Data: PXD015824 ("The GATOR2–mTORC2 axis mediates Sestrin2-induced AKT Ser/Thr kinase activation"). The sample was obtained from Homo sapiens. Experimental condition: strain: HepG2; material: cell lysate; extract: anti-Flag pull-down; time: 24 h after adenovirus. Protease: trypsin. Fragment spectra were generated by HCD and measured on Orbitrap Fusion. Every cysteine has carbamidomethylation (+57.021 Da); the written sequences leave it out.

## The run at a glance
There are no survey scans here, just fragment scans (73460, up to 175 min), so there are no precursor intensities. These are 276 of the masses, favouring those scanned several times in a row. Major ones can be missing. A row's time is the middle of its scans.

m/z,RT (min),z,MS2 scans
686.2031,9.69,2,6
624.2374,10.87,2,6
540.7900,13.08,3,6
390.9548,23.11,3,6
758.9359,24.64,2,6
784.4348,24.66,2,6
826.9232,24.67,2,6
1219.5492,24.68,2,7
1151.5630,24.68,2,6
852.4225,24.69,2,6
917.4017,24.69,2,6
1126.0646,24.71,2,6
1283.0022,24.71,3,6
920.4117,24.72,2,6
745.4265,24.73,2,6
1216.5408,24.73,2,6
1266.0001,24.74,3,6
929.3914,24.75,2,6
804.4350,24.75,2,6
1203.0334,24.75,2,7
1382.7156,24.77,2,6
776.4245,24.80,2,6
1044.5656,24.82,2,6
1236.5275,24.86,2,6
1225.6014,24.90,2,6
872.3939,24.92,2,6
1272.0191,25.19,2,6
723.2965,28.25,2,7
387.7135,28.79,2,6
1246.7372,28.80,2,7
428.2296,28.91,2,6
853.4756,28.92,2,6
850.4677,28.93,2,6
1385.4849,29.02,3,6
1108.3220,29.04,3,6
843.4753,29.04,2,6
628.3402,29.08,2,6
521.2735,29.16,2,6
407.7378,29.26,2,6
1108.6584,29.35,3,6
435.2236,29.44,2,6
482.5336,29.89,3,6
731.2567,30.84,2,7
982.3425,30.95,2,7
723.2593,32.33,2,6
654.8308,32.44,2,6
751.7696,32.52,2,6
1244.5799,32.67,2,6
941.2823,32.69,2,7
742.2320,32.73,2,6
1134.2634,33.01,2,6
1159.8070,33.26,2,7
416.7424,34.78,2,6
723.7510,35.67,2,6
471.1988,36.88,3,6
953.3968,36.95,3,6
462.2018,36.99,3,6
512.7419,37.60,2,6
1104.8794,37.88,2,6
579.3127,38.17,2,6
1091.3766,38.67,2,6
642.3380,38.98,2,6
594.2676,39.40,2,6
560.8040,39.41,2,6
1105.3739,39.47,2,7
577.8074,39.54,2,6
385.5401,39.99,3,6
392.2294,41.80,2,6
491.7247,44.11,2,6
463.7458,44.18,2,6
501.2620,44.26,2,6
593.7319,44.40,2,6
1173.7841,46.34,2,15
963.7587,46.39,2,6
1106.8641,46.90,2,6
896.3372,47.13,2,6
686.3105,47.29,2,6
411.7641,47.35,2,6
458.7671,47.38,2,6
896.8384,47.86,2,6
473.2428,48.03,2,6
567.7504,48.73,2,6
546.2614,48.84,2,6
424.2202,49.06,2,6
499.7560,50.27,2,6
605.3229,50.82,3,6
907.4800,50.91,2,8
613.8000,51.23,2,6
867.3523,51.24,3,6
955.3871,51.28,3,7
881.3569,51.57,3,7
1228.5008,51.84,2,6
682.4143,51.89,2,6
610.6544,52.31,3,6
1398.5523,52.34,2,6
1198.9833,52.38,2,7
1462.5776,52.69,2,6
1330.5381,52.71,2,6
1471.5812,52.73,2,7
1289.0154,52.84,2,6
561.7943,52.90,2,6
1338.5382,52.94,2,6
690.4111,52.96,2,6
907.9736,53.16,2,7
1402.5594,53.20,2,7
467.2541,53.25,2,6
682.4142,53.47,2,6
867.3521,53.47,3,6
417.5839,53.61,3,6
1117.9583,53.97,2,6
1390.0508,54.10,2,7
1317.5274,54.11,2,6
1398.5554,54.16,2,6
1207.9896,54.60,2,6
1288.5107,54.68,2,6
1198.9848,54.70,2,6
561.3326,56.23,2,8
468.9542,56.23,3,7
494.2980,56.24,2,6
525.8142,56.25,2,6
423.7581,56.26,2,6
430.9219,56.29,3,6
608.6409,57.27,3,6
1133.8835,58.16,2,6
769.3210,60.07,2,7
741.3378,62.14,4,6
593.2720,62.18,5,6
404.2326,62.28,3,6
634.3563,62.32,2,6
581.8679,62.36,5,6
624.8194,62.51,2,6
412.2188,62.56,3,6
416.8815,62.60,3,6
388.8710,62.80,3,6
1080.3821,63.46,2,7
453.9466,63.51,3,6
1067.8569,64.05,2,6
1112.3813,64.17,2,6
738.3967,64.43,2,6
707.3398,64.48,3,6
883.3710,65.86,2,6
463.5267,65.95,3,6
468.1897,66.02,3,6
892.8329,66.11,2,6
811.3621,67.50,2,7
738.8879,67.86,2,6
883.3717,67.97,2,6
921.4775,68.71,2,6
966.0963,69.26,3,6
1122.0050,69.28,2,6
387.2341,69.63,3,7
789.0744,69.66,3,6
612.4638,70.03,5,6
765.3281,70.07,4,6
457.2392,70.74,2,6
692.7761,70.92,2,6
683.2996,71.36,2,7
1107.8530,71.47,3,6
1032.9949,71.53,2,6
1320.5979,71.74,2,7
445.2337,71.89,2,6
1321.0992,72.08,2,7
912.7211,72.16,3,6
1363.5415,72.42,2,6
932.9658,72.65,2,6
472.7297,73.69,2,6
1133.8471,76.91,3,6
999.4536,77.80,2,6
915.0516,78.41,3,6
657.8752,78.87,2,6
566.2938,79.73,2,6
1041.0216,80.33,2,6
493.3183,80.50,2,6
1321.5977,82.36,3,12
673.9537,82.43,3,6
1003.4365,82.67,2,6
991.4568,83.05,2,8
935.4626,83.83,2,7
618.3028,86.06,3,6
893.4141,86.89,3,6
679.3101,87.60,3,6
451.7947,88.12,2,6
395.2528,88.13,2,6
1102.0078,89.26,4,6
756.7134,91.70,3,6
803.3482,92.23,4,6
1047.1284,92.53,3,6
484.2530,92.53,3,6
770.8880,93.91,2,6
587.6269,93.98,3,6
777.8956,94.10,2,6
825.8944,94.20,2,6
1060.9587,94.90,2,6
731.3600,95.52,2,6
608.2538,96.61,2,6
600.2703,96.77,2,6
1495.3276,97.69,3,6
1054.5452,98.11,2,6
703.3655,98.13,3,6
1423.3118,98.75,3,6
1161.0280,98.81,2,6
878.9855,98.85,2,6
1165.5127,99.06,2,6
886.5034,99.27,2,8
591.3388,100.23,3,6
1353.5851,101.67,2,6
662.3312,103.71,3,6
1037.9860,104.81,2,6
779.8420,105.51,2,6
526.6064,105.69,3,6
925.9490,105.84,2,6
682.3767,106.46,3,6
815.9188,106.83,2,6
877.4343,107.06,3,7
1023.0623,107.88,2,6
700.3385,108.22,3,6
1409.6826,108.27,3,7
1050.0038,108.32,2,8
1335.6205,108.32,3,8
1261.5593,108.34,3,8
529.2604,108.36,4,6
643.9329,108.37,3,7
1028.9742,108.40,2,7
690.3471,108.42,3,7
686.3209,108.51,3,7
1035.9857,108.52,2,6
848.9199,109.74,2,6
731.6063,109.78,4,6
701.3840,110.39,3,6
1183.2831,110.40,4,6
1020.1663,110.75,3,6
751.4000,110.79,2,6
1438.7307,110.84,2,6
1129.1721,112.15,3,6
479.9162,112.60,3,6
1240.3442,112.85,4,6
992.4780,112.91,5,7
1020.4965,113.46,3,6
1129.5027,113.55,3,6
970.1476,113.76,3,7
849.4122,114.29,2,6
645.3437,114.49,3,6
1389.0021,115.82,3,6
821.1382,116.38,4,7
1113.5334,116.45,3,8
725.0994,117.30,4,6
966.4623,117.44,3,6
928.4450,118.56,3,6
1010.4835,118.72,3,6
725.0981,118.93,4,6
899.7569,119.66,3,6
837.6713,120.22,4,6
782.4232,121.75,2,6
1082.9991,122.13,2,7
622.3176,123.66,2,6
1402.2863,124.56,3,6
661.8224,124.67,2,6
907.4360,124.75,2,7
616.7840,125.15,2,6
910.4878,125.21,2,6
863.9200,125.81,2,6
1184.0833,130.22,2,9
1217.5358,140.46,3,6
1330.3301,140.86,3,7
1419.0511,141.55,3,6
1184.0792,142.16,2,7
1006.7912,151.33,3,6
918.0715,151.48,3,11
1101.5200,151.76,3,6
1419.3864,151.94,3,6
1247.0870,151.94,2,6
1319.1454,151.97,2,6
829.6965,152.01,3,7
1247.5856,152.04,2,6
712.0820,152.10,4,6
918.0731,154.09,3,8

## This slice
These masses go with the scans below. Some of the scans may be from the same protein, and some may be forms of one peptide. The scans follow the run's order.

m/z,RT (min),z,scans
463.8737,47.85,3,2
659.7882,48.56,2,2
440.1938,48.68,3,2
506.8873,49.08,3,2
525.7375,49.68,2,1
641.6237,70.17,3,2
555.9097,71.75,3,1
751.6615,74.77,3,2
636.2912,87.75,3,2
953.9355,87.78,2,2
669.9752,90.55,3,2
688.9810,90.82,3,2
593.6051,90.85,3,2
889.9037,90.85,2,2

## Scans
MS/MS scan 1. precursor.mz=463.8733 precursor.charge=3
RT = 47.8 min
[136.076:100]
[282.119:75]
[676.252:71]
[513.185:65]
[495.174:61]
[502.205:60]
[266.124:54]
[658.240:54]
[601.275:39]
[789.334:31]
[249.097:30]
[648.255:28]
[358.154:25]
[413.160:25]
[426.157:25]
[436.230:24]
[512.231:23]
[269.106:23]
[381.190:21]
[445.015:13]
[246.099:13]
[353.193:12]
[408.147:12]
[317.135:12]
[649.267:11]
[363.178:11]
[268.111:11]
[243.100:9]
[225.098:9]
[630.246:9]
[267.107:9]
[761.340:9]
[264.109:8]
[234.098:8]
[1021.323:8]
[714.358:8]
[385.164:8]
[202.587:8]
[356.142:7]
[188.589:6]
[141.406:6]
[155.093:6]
What each peak is:
mz,ion
358.154,y3
502.205,y5
601.275,y6
714.358,y7
266.124,b2
426.157,b3
513.185,b4
676.252,b5
789.334,b6
249.097,b2-NH3
408.147,b3-H2O
495.174,b4-H2O
658.240,b5-H2O
648.255,a5
761.340,a6
225.098,SH internal
264.109,GSH-H2O internal
269.106,HM internal
282.119,GSH internal
381.190,VGSH internal
413.160,GSHM internal
136.076,Imm-Y
Likeliest peptide: HQCSYLVGSHMA
Probability: 0.99
Other candidates: nothing close

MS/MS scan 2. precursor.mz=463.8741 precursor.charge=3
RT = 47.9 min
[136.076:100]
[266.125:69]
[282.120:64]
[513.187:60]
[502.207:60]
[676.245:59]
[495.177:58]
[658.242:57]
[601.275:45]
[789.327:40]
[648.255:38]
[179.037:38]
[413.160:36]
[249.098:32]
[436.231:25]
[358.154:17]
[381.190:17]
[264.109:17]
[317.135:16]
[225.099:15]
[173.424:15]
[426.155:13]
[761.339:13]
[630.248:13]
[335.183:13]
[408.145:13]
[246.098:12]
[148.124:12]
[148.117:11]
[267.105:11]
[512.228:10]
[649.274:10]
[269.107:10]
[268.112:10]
Same precursor as scan 1 and at about the same time. Recurring here: that scan's b2, b3, b4, b5, b6, y3, y5 and y6.
What each peak is:
mz,ion
358.154,y3
502.207,y5
601.275,y6
266.125,b2
426.155,b3
513.187,b4
676.245,b5
789.327,b6
249.098,b2-NH3
408.145,b3-H2O
495.177,b4-H2O
658.242,b5-H2O
648.255,a5
761.339,a6
225.099,SH internal
264.109,GSH-H2O internal
269.107,HM internal
282.120,GSH internal
381.190,VGSH internal
413.160,GSHM internal
136.076,Imm-Y
Likeliest peptide: HQCSYLVGSHMA
Probability: 0.99
Other candidates: nothing close

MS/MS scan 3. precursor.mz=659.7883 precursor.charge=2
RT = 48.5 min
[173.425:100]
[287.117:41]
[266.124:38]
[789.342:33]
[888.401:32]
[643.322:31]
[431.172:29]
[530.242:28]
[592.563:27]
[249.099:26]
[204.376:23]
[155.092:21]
Compared with scan 1, this peptide measures about 71.04 Da lighter. Shared peaks include that scan's b2. Moved by the same mass: that scan's y3 to 287.117 (y2 here), y5 to 431.172 (y4 here), y6 to 530.242 (y5 here), y7 to 643.322 (y6 here).
What each peak is:
mz,ion
287.117,y2
431.172,y4
530.242,y5
643.322,y6
266.124,b2
888.401,b7
249.099,b2-NH3
Likeliest peptide: HQCSYLVGSHM
Probability: 0.99
Other candidates: nothing close

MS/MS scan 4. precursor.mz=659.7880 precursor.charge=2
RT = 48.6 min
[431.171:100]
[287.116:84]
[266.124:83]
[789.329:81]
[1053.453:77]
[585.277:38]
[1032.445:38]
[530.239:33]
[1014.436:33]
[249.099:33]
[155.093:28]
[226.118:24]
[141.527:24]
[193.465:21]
The same precursor as scan 3 and at about the same time. The peaks in common include scan 3's b2, y2, y4 and y5.
What each peak is:
mz,ion
287.116,y2
431.171,y4
530.239,y5
1053.453,y9
266.124,b2
789.329,b6
1032.445,b9
249.099,b2-NH3
1014.436,b9-H2O
Likeliest peptide: HQCSYLVGSHM
Probability: 0.85
Other candidates: other [0.15]

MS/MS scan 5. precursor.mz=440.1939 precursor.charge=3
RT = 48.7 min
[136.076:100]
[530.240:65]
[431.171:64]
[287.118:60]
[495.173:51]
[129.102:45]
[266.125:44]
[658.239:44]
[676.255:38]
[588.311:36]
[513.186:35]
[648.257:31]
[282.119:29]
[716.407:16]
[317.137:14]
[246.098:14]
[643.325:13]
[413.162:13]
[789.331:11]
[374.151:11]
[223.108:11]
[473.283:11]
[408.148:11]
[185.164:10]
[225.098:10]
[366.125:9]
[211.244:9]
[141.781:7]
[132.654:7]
Same neutral mass as scan 4, in a different charge state and at about the same time. Shared peaks include scan 4's b2, b6, y2, y4 and y5.
What each peak is:
mz,ion
287.118,y2
374.151,y3
431.171,y4
530.240,y5
643.325,y6
266.125,b2
513.186,b4
676.255,b5
789.331,b6
413.162,y4-H2O
408.148,b3-H2O
495.173,b4-H2O
658.239,b5-H2O
648.257,a5
225.098,SH internal
282.119,GSH internal
136.076,Imm-Y
Likeliest peptide: HQCSYLVGSHM
Probability: 0.99
Other candidates: nothing close

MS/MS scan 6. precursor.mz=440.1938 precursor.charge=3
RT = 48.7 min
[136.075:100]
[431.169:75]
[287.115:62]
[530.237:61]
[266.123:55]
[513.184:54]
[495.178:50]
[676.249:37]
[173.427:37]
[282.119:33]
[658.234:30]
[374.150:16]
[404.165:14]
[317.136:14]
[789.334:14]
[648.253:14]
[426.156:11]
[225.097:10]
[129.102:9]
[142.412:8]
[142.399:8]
Same precursor as scan 5 and at about the same time. The peaks in common include that scan's b2, b4, b5, b6, y2, y3, y4 and y5.
What each peak is:
mz,ion
287.115,y2
374.150,y3
431.169,y4
530.237,y5
266.123,b2
426.156,b3
513.184,b4
676.249,b5
789.334,b6
495.178,b4-H2O
658.234,b5-H2O
648.253,a5
225.097,SH internal
282.119,GSH internal
136.075,Imm-Y
Likeliest peptide: HQCSYLVGSHM
Probability: 0.99
Other candidates: nothing close

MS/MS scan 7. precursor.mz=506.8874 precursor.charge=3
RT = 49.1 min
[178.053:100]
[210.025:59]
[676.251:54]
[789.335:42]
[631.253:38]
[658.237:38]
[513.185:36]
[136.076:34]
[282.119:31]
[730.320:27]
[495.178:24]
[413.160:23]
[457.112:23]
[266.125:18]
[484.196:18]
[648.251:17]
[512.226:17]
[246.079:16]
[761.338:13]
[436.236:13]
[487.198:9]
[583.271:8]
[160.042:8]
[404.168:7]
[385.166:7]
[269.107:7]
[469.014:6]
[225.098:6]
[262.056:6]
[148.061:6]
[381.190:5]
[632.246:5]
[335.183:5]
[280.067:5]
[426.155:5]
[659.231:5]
Compared with scan 2, the neutral mass is about 129.04 Da heavier. Shared peaks include scan 2's b2, b3, b4, b5 and b6. Shifted by that mass: that scan's y3 to 487.198 (y4 here), y5 to 631.253 (y6 here), y6 to 730.320 (y7 here).
What each peak is:
mz,ion
148.061,y1
487.198,y4
631.253,y6
730.320,y7
266.125,b2
426.155,b3
513.185,b4
676.251,b5
789.335,b6
495.178,b4-H2O
658.237,b5-H2O
659.231,b5-NH3
761.338,a6
225.098,SH internal
269.107,HM internal
282.119,GSH internal
381.190,VGSH internal
413.160,GSHM internal
136.076,Imm-Y
Likeliest peptide: HQCSYLVGSHMAE
Probability: 0.99
Other candidates: nothing close

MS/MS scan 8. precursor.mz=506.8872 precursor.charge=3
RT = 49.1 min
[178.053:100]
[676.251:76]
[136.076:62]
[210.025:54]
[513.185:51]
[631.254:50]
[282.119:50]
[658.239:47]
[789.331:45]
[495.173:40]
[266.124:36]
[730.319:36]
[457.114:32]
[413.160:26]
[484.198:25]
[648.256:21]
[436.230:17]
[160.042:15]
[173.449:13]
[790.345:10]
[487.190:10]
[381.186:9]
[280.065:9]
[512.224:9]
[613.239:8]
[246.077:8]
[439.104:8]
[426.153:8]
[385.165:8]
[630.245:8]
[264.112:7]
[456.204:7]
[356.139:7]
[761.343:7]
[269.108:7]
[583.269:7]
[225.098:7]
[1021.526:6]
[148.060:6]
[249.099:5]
The same precursor as scan 7 and at about the same time. Recurring here: that scan's b3, b4, b5, b6, y1, y4, y6 and y7.
What each peak is:
mz,ion
148.060,y1
487.190,y4
631.254,y6
730.319,y7
266.124,b2
426.153,b3
513.185,b4
676.251,b5
789.331,b6
613.239,y6-H2O
249.099,b2-NH3
495.173,b4-H2O
658.239,b5-H2O
648.256,a5
225.098,SH internal
282.119,GSH internal
356.139,SHM internal
381.186,VGSH internal
413.160,GSHM internal
136.076,Imm-Y
Likeliest peptide: HQCSYLVGSHMAE
Probability: 0.99
Other candidates: nothing close

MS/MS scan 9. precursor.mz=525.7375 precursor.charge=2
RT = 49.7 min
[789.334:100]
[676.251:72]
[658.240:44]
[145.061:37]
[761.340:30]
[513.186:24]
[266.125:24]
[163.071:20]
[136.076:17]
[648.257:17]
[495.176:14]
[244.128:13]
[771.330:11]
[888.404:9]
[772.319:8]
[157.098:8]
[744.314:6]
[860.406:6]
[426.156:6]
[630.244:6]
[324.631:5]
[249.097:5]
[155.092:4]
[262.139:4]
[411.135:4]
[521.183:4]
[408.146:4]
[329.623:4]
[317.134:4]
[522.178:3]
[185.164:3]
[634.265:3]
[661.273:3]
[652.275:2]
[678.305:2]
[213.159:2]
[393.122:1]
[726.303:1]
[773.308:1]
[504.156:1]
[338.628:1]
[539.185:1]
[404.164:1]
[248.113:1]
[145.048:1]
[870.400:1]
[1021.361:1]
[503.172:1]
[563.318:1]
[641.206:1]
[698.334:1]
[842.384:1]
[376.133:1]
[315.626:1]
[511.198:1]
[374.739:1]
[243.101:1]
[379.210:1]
Against scan 6, this peptide measures about 268.10 Da lighter. Recurring here: scan 6's b2, b3, b4, b5 and b6. Moved by the same mass: scan 6's y4 to 163.071 (y2 here), y5 to 262.139 (y3 here).
What each peak is:
mz,ion
163.071,y2
262.139,y3
266.125,b2
426.156,b3
513.186,b4
676.251,b5
338.628,b5²⁺
789.334,b6
888.404,b7
145.061,y2-H2O
244.128,y3-H2O
248.113,b2-H2O
249.097,b2-NH3
408.146,b3-H2O
495.176,b4-H2O
658.240,b5-H2O
329.623,b5-H2O²⁺
771.330,b6-H2O
870.400,b7-H2O
648.257,a5
761.340,a6
860.406,a7
157.098,VG internal
185.164,LV-CO internal
213.159,LV internal
393.122,CSY-H2O internal
411.135,CSY internal
136.076,Imm-Y
Likeliest peptide: HQCSYLVGS
Probability: 0.99
Other candidates: nothing close

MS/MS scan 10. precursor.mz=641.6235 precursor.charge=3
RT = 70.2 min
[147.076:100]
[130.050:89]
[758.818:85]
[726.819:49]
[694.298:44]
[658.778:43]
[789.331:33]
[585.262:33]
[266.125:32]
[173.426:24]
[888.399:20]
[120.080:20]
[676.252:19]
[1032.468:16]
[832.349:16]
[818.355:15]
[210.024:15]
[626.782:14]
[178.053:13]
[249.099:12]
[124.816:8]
Compared with scan 7, this peptide measures about 404.21 Da heavier. The peaks in common include that scan's b2, b5 and b6.
What each peak is:
mz,ion
147.076,y1
266.125,b2
676.252,b5
789.331,b6
888.399,b7
1032.468,b9
585.262,b10²⁺
658.778,b11²⁺
694.298,b12²⁺
758.818,b13²⁺
832.349,b14²⁺
130.050,y1-NH3
249.099,b2-NH3
120.080,Imm-F
Likeliest peptide: HQCSYLVGSHM[Oxidation]AEFLQ
Probability: 0.98
Other candidates: nothing close

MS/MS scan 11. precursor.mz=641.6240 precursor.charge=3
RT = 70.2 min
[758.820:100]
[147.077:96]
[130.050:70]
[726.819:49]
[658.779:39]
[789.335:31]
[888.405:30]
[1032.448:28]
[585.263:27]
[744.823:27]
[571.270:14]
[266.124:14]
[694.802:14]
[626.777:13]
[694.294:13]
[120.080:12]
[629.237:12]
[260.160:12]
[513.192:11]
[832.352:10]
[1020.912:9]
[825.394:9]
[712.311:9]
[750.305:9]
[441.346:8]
The same precursor as scan 10 and at about the same time. The peaks in common include scan 10's b7, b9, b10²⁺, b11²⁺, b12²⁺, b13²⁺, b14²⁺ and y1.
What each peak is:
mz,ion
147.077,y1
260.160,y2
266.124,b2
513.192,b4
789.335,b6
888.405,b7
1032.448,b9
585.263,b10²⁺
658.779,b11²⁺
694.294,b12²⁺
758.820,b13²⁺
832.352,b14²⁺
130.050,y1-NH3
750.305,b13-NH3²⁺
120.080,Imm-F
694.802,b12²⁺ iso1
Likeliest peptide: HQCSYLVGSHM[Oxidation]AEFLQ
Probability: 0.98
Other candidates: nothing close

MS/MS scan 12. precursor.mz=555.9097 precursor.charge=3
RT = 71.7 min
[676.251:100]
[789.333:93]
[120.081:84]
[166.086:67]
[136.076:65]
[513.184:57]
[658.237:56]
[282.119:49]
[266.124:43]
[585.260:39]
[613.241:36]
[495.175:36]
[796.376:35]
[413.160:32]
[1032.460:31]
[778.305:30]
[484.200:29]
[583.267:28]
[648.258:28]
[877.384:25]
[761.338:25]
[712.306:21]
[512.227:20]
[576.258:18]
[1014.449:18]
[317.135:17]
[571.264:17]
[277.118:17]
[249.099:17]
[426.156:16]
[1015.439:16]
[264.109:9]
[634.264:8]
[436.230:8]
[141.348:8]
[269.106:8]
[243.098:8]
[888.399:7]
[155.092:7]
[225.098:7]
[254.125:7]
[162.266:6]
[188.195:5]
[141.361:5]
Against scan 7, the neutral mass is about 147.07 Da heavier. Recurring here: that scan's b2, b3, b4, b5 and b6. Moved by the same mass: scan 7's y4 to 634.264 (y5 here), y6 to 778.305 (y7 here), y7 to 877.384 (y8 here).
What each peak is:
mz,ion
166.086,y1
634.264,y5
778.305,y7
877.384,y8
266.124,b2
426.156,b3
513.184,b4
676.251,b5
789.333,b6
888.399,b7
1032.460,b9
585.260,b10²⁺
277.118,y2-H2O
249.099,b2-NH3
495.175,b4-H2O
658.237,b5-H2O
1014.449,b9-H2O
1015.439,b9-NH3
576.258,b10-H2O²⁺
648.258,a5
761.338,a6
225.098,SH internal
264.109,GSH-H2O internal
269.106,HM internal
282.119,GSH internal
413.160,GSHM internal
120.081,Imm-F
136.076,Imm-Y
Likeliest peptide: HQCSYLVGSHMAEF
Probability: 0.99
Other candidates: nothing close

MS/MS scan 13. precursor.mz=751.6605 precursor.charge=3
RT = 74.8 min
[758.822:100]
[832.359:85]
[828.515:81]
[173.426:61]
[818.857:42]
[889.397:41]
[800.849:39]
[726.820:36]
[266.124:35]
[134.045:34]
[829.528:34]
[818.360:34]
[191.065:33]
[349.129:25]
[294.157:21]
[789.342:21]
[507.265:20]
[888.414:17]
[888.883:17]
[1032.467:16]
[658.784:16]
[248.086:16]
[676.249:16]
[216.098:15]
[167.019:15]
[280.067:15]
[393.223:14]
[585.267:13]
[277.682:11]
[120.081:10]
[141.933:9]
Relative to scan 11, the neutral mass is about 330.11 Da heavier. Shared peaks include scan 11's b2, b6, b7, b9, b10²⁺, b11²⁺, b13²⁺ and b14²⁺.
What each peak is:
mz,ion
134.045,y1
191.065,y2
248.086,y3
349.129,y4
266.124,b2
676.249,b5
789.342,b6
888.414,b7
1032.467,b9
585.267,b10²⁺
658.784,b11²⁺
758.822,b13²⁺
832.359,b14²⁺
888.883,b15²⁺
216.098,TGG internal
120.081,Imm-F
Likeliest peptide: HQCSYLVGSHM[Oxidation]AEFLQTGGD
Probability: 0.98
Other candidates: nothing close

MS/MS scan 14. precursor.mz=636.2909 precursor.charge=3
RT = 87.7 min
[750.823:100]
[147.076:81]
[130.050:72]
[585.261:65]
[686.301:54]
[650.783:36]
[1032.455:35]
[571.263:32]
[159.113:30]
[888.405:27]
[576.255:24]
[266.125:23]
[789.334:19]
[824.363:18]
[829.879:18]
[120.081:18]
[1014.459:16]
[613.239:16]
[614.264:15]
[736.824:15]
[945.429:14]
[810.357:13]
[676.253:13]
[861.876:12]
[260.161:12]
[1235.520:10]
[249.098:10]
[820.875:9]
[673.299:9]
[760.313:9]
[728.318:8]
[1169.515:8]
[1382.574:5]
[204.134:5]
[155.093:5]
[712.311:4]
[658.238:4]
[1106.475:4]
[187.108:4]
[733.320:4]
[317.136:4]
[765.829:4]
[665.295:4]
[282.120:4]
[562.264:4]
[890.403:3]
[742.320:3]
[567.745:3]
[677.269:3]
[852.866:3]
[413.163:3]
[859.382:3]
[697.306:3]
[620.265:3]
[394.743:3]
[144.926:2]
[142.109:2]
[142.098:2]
Relative to scan 10, this peptide measures about 16.00 Da lighter. Shared peaks include scan 10's b2, b5, b6, b7, b9, b10²⁺ and y1. Shifted by that mass, divided by the ion's charge: that scan's b11²⁺ to 650.783, b12²⁺ to 686.301, b13²⁺ to 750.823, b14²⁺ to 824.363.
What each peak is:
mz,ion
147.076,y1
260.161,y2
266.125,b2
676.253,b5
789.334,b6
888.405,b7
945.429,b8
1032.455,b9
1169.515,b10
585.261,b10²⁺
650.783,b11²⁺
686.301,b12²⁺
750.823,b13²⁺
824.363,b14²⁺
130.050,y1-NH3
249.098,b2-NH3
658.238,b5-H2O
576.255,b10-H2O²⁺
282.120,GSH internal
413.163,GSHM internal
120.081,Imm-F
Likeliest peptide: HQCSYLVGSHMAEFLQ
Probability: 0.99
Other candidates: nothing close

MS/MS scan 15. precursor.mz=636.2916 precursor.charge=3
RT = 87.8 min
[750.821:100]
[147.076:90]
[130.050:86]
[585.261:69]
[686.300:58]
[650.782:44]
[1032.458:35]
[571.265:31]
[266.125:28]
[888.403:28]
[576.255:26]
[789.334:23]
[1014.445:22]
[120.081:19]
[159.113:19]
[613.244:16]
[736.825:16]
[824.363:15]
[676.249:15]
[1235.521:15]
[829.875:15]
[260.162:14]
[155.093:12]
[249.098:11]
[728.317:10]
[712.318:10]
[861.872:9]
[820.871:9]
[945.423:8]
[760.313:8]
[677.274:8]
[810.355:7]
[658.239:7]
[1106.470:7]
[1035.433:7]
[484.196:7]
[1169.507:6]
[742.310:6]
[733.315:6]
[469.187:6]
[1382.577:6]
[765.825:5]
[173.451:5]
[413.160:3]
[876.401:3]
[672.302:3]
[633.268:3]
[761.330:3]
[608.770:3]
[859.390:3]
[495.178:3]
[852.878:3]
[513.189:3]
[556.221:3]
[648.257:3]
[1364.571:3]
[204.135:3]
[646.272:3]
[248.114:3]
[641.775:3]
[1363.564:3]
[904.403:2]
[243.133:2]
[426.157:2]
Same precursor as scan 14 and at about the same time. Shared peaks include that scan's b10, b10²⁺, b11²⁺, b12²⁺, b13²⁺, b14²⁺, y1 and y2.
What each peak is:
mz,ion
147.076,y1
260.162,y2
266.125,b2
426.157,b3
513.189,b4
676.249,b5
789.334,b6
888.403,b7
945.423,b8
1032.458,b9
1169.507,b10
585.261,b10²⁺
650.782,b11²⁺
686.300,b12²⁺
750.821,b13²⁺
824.363,b14²⁺
130.050,y1-NH3
243.133,y2-NH3
876.401,y15-H2O²⁺
248.114,b2-H2O
249.098,b2-NH3
495.178,b4-H2O
658.239,b5-H2O
1014.445,b9-H2O
576.255,b10-H2O²⁺
641.775,b11-H2O²⁺
742.310,b13-NH3²⁺
648.257,a5
413.160,GSHM internal
469.187,HMAE internal
120.081,Imm-F
Likeliest peptide: HQCSYLVGSHMAEFLQ
Probability: 0.99
Other candidates: nothing close

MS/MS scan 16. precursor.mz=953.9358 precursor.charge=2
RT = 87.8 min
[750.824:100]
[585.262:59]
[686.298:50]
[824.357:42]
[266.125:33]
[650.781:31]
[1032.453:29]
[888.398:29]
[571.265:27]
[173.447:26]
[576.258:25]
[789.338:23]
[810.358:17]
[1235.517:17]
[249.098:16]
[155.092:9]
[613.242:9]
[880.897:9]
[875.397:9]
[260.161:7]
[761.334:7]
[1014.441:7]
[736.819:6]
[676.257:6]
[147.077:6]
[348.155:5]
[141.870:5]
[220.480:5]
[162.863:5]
The same neutral mass as scan 15, at another charge and at about the same time. Recurring here: scan 15's b9, b10²⁺, b11²⁺, b12²⁺, b13²⁺, b14²⁺, y1 and y2.
What each peak is:
mz,ion
147.077,y1
260.161,y2
875.397,y7
266.125,b2
676.257,b5
789.338,b6
888.398,b7
1032.453,b9
585.262,b10²⁺
650.781,b11²⁺
686.298,b12²⁺
750.824,b13²⁺
824.357,b14²⁺
880.897,b15²⁺
249.098,b2-NH3
1014.441,b9-H2O
576.258,b10-H2O²⁺
348.155,AEF internal
Likeliest peptide: HQCSYLVGSHMAEFLQ
Probability: 0.99
Other candidates: nothing close

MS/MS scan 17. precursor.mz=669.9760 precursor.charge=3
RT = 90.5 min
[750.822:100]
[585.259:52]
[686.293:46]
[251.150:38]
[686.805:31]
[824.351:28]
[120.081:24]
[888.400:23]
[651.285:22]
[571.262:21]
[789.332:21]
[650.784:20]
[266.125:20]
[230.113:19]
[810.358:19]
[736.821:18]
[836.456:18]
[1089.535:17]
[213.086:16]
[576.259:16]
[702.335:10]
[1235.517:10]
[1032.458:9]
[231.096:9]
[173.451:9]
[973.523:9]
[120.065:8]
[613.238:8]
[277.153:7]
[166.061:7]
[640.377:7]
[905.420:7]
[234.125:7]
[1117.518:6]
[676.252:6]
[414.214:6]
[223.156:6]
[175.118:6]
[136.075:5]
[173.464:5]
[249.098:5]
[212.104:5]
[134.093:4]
Compared with scan 16, the neutral mass is about 101.05 Da heavier. Shared peaks include scan 16's b6, b7, b9, b10²⁺, b11²⁺, b12²⁺, b13²⁺ and b14²⁺.
What each peak is:
mz,ion
120.065,y1
266.125,b2
676.252,b5
789.332,b6
888.400,b7
1032.458,b9
585.259,b10²⁺
650.784,b11²⁺
686.293,b12²⁺
750.822,b13²⁺
824.351,b14²⁺
230.113,y2-H2O
231.096,y2-NH3
249.098,b2-NH3
576.259,b10-H2O²⁺
277.153,YL internal
120.081,Imm-F
136.075,Imm-Y
651.285,b11²⁺ iso1
Likeliest peptide: HQCSYLVGSHMAEFLQT
Probability: 0.99
Other candidates: nothing close

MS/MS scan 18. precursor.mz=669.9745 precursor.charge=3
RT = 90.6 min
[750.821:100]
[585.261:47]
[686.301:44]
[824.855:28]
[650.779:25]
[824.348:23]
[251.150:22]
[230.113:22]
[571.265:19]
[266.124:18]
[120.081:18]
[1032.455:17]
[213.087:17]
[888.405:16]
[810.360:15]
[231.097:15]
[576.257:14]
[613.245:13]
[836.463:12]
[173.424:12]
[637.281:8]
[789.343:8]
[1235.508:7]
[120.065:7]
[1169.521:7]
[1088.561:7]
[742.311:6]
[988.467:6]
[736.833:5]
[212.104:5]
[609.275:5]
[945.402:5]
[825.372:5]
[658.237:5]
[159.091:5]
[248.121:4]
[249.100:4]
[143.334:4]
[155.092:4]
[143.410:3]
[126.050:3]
The same precursor as scan 17 and at about the same time. Shared peaks include scan 17's b7, b9, b10²⁺, b11²⁺, b12²⁺, b13²⁺, b14²⁺ and y1.
What each peak is:
mz,ion
120.065,y1
248.121,y2
266.124,b2
789.343,b6
888.405,b7
1032.455,b9
1169.521,b10
585.261,b10²⁺
650.779,b11²⁺
686.301,b12²⁺
750.821,b13²⁺
824.348,b14²⁺
230.113,y2-H2O
231.097,y2-NH3
249.100,b2-NH3
658.237,b5-H2O
576.257,b10-H2O²⁺
742.311,b13-NH3²⁺
120.081,Imm-F
824.855,b14²⁺ iso1
Likeliest peptide: HQCSYLVGSHMAEFLQT
Probability: 0.99
Other candidates: nothing close

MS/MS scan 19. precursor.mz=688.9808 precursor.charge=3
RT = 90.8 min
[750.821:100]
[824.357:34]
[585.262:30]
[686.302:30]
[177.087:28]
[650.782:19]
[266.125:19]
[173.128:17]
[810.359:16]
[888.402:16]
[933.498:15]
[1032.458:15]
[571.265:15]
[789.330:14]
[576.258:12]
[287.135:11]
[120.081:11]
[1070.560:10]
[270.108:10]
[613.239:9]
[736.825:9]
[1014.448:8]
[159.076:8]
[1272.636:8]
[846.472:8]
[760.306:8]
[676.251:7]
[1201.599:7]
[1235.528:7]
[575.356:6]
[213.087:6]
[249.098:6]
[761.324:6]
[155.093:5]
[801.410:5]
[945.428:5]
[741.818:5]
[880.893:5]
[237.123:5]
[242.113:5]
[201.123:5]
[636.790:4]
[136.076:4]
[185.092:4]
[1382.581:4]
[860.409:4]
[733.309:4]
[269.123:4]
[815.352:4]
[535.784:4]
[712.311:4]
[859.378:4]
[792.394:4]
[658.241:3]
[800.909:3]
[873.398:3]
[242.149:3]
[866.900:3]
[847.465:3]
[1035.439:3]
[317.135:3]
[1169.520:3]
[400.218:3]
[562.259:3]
Relative to scan 17, the neutral mass is about 57.01 Da heavier. Recurring here: that scan's b6, b7, b9, b10²⁺, b11²⁺, b12²⁺, b13²⁺ and b14²⁺.
What each peak is:
mz,ion
177.087,y2
266.125,b2
676.251,b5
789.330,b6
888.402,b7
945.428,b8
1032.458,b9
1169.520,b10
585.262,b10²⁺
650.782,b11²⁺
686.302,b12²⁺
750.821,b13²⁺
824.357,b14²⁺
880.893,b15²⁺
159.076,y2-H2O
287.135,y3-H2O
400.218,y4-H2O
249.098,b2-NH3
658.241,b5-H2O
1014.448,b9-H2O
576.258,b10-H2O²⁺
741.818,b13-H2O²⁺
815.352,b14-H2O²⁺
860.409,a7
242.149,LQ internal
120.081,Imm-F
136.076,Imm-Y
Likeliest peptide: HQCSYLVGSHMAEFLQTG
Probability: 0.99
Other candidates: nothing close

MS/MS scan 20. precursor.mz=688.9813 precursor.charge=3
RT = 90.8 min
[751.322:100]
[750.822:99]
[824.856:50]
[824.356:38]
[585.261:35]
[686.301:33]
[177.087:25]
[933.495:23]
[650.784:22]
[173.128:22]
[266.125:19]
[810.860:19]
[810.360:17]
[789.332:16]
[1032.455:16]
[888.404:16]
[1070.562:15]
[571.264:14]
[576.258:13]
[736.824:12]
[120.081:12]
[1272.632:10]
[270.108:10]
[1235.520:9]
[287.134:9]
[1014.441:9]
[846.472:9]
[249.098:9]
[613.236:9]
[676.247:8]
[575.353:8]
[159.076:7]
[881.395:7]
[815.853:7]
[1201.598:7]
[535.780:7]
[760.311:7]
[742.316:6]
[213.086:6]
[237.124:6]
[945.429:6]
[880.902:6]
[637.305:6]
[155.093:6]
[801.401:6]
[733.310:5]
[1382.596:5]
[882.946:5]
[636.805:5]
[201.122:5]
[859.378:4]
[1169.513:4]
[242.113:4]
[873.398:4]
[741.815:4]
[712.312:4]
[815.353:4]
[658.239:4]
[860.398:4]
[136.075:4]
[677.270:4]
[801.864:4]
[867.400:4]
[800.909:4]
Same precursor as scan 19 and at about the same time. Recurring here: scan 19's b10, b10²⁺, b11²⁺, b12²⁺, b13²⁺, b14²⁺, b15²⁺ and y2.
What each peak is:
mz,ion
177.087,y2
266.125,b2
676.247,b5
789.332,b6
888.404,b7
945.429,b8
1032.455,b9
1169.513,b10
585.261,b10²⁺
650.784,b11²⁺
686.301,b12²⁺
750.822,b13²⁺
824.356,b14²⁺
880.902,b15²⁺
159.076,y2-H2O
287.134,y3-H2O
249.098,b2-NH3
658.239,b5-H2O
1014.441,b9-H2O
576.258,b10-H2O²⁺
741.815,b13-H2O²⁺
815.353,b14-H2O²⁺
120.081,Imm-F
136.075,Imm-Y
742.316,b13-H2O²⁺ iso1
751.322,b13²⁺ iso1
815.853,b14-H2O²⁺ iso1
824.856,b14²⁺ iso1
Likeliest peptide: HQCSYLVGSHMAEFLQTG
Probability: 0.99
Other candidates: nothing close

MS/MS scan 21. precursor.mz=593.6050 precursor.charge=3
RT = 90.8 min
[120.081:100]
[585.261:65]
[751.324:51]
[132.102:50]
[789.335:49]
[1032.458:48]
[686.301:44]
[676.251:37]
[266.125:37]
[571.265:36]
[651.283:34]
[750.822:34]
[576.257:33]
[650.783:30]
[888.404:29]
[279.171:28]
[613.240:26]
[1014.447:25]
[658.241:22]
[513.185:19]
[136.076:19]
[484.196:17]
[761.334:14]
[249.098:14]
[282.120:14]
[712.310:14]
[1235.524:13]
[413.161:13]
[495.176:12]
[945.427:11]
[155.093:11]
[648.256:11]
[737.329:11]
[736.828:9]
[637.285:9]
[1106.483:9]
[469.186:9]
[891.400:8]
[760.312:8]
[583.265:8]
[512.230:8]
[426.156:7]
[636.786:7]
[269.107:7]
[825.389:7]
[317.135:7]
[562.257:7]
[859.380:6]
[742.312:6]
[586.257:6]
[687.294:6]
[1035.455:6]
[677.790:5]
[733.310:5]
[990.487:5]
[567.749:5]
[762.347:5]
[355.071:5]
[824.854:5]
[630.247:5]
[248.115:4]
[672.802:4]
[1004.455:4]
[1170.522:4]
Compared with scan 12, the neutral mass is about 113.09 Da heavier. The peaks in common include that scan's b2, b3, b4, b5, b6, b7, b9 and b10²⁺. Shifted by that mass: that scan's y1 to 279.171 (y2 here), y7 to 891.400 (y8 here).
What each peak is:
mz,ion
132.102,y1
279.171,y2
891.400,y8
266.125,b2
426.156,b3
513.185,b4
676.251,b5
789.335,b6
888.404,b7
945.427,b8
1032.458,b9
585.261,b10²⁺
650.783,b11²⁺
686.301,b12²⁺
750.822,b13²⁺
248.115,b2-H2O
249.098,b2-NH3
495.176,b4-H2O
658.241,b5-H2O
1014.447,b9-H2O
576.257,b10-H2O²⁺
677.790,b12-NH3²⁺
742.312,b13-NH3²⁺
648.256,a5
269.107,HM internal
282.120,GSH internal
413.161,GSHM internal
469.186,HMAE internal
120.081,Imm-F
136.076,Imm-Y
651.283,b11²⁺ iso1
751.324,b13²⁺ iso1
Likeliest peptide: HQCSYLVGSHMAEFL
Probability: 0.99
Other candidates: nothing close

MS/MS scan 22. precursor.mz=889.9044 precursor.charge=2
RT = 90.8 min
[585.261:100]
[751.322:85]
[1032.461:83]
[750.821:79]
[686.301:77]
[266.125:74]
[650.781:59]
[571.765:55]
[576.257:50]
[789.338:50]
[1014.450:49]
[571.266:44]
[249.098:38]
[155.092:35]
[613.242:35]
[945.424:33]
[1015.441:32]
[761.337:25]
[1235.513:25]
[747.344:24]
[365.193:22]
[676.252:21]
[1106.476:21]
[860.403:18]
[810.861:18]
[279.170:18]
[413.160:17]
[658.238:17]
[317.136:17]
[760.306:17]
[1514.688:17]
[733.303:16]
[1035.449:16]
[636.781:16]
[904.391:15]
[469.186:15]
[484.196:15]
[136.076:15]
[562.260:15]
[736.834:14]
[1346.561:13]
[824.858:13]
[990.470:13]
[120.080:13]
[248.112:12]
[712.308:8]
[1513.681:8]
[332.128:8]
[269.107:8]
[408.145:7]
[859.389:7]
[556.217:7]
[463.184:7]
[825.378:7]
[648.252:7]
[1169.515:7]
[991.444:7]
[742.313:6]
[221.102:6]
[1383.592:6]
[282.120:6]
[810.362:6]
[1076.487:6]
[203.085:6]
The same neutral mass as scan 21, in a different charge state and at about the same time. The peaks in common include that scan's b6, b8, b9, b10²⁺, b11²⁺, b12²⁺, b13²⁺ and y2.
What each peak is:
mz,ion
279.170,y2
747.344,y6
990.470,y9
1513.681,y13
266.125,b2
676.252,b5
789.338,b6
945.424,b8
1032.461,b9
1169.515,b10
585.261,b10²⁺
650.781,b11²⁺
686.301,b12²⁺
750.821,b13²⁺
248.112,b2-H2O
249.098,b2-NH3
408.145,b3-H2O
658.238,b5-H2O
1014.450,b9-H2O
576.257,b10-H2O²⁺
742.313,b13-NH3²⁺
648.252,a5
761.337,a6
203.085,MA internal
269.107,HM internal
282.120,GSH internal
332.128,MAE internal
413.160,GSHM internal
469.186,HMAE internal
120.080,Imm-F
136.076,Imm-Y
751.322,b13²⁺ iso1
Likeliest peptide: HQCSYLVGSHMAEFL
Probability: 0.99
Other candidates: nothing close

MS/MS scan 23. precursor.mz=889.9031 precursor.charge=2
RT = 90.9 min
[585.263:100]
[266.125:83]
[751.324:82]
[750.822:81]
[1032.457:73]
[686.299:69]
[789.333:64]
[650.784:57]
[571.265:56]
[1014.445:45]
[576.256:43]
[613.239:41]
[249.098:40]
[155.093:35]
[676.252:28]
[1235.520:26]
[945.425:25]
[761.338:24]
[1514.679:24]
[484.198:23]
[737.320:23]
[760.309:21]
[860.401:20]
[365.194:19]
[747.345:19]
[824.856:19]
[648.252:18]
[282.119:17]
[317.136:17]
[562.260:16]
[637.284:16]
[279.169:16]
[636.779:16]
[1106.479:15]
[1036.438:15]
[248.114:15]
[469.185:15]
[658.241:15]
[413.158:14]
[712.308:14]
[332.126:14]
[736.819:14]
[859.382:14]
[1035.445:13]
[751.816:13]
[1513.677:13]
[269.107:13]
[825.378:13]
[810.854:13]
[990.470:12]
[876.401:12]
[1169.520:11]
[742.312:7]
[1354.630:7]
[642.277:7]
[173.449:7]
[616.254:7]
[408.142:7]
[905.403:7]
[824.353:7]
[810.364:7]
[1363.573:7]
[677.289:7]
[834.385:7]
The same neutral mass as scan 21, in a different charge state and at about the same time. Shared peaks include that scan's b6, b8, b9, b10²⁺, b11²⁺, b12²⁺, b13²⁺ and y2.
What each peak is:
mz,ion
279.169,y2
747.345,y6
834.385,y7
990.470,y9
1513.677,y13
266.125,b2
676.252,b5
789.333,b6
945.425,b8
1032.457,b9
1169.520,b10
585.263,b10²⁺
650.784,b11²⁺
686.299,b12²⁺
750.822,b13²⁺
824.353,b14²⁺
248.114,b2-H2O
249.098,b2-NH3
408.142,b3-H2O
658.241,b5-H2O
1014.445,b9-H2O
576.256,b10-H2O²⁺
642.277,b11-NH3²⁺
677.289,b12-H2O²⁺
742.312,b13-NH3²⁺
648.252,a5
761.338,a6
269.107,HM internal
282.119,GSH internal
332.126,MAE internal
413.158,GSHM internal
469.185,HMAE internal
751.324,b13²⁺ iso1
Likeliest peptide: HQCSYLVGSHMAEFL
Probability: 0.99
Other candidates: nothing close

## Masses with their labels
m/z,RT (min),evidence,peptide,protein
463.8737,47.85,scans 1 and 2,HQCSYLVGSHMA,SESN2
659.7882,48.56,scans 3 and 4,HQCSYLVGSHM,SESN2
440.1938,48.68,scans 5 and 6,HQCSYLVGSHM,SESN2
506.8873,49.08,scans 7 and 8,HQCSYLVGSHMAE,SESN2
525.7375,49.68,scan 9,HQCSYLVGS,SESN2
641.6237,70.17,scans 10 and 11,HQCSYLVGSHM[Oxidation]AEFLQ,SESN2
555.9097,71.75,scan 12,HQCSYLVGSHMAEF,SESN2
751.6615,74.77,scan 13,HQCSYLVGSHM[Oxidation]AEFLQTGGD,SESN2
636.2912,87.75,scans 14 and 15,HQCSYLVGSHMAEFLQ,SESN2
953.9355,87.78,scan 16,HQCSYLVGSHMAEFLQ,SESN2
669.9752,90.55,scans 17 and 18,HQCSYLVGSHMAEFLQT,SESN2
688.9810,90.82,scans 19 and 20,HQCSYLVGSHMAEFLQTG,SESN2
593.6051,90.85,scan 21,HQCSYLVGSHMAEFL,SESN2
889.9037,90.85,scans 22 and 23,HQCSYLVGSHMAEFL,SESN2

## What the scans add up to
- Scans 1, 2, 3, 4, 5, 6, 7, 8, 9, 10, 11, 12, 13, 14, 15, 16, 17, 18, 19, 20, 21, 22 and 23: 10 peptides of Sestrin-2 (SESN2, P58004). These scans cover residues 123-142 of its 480 residues.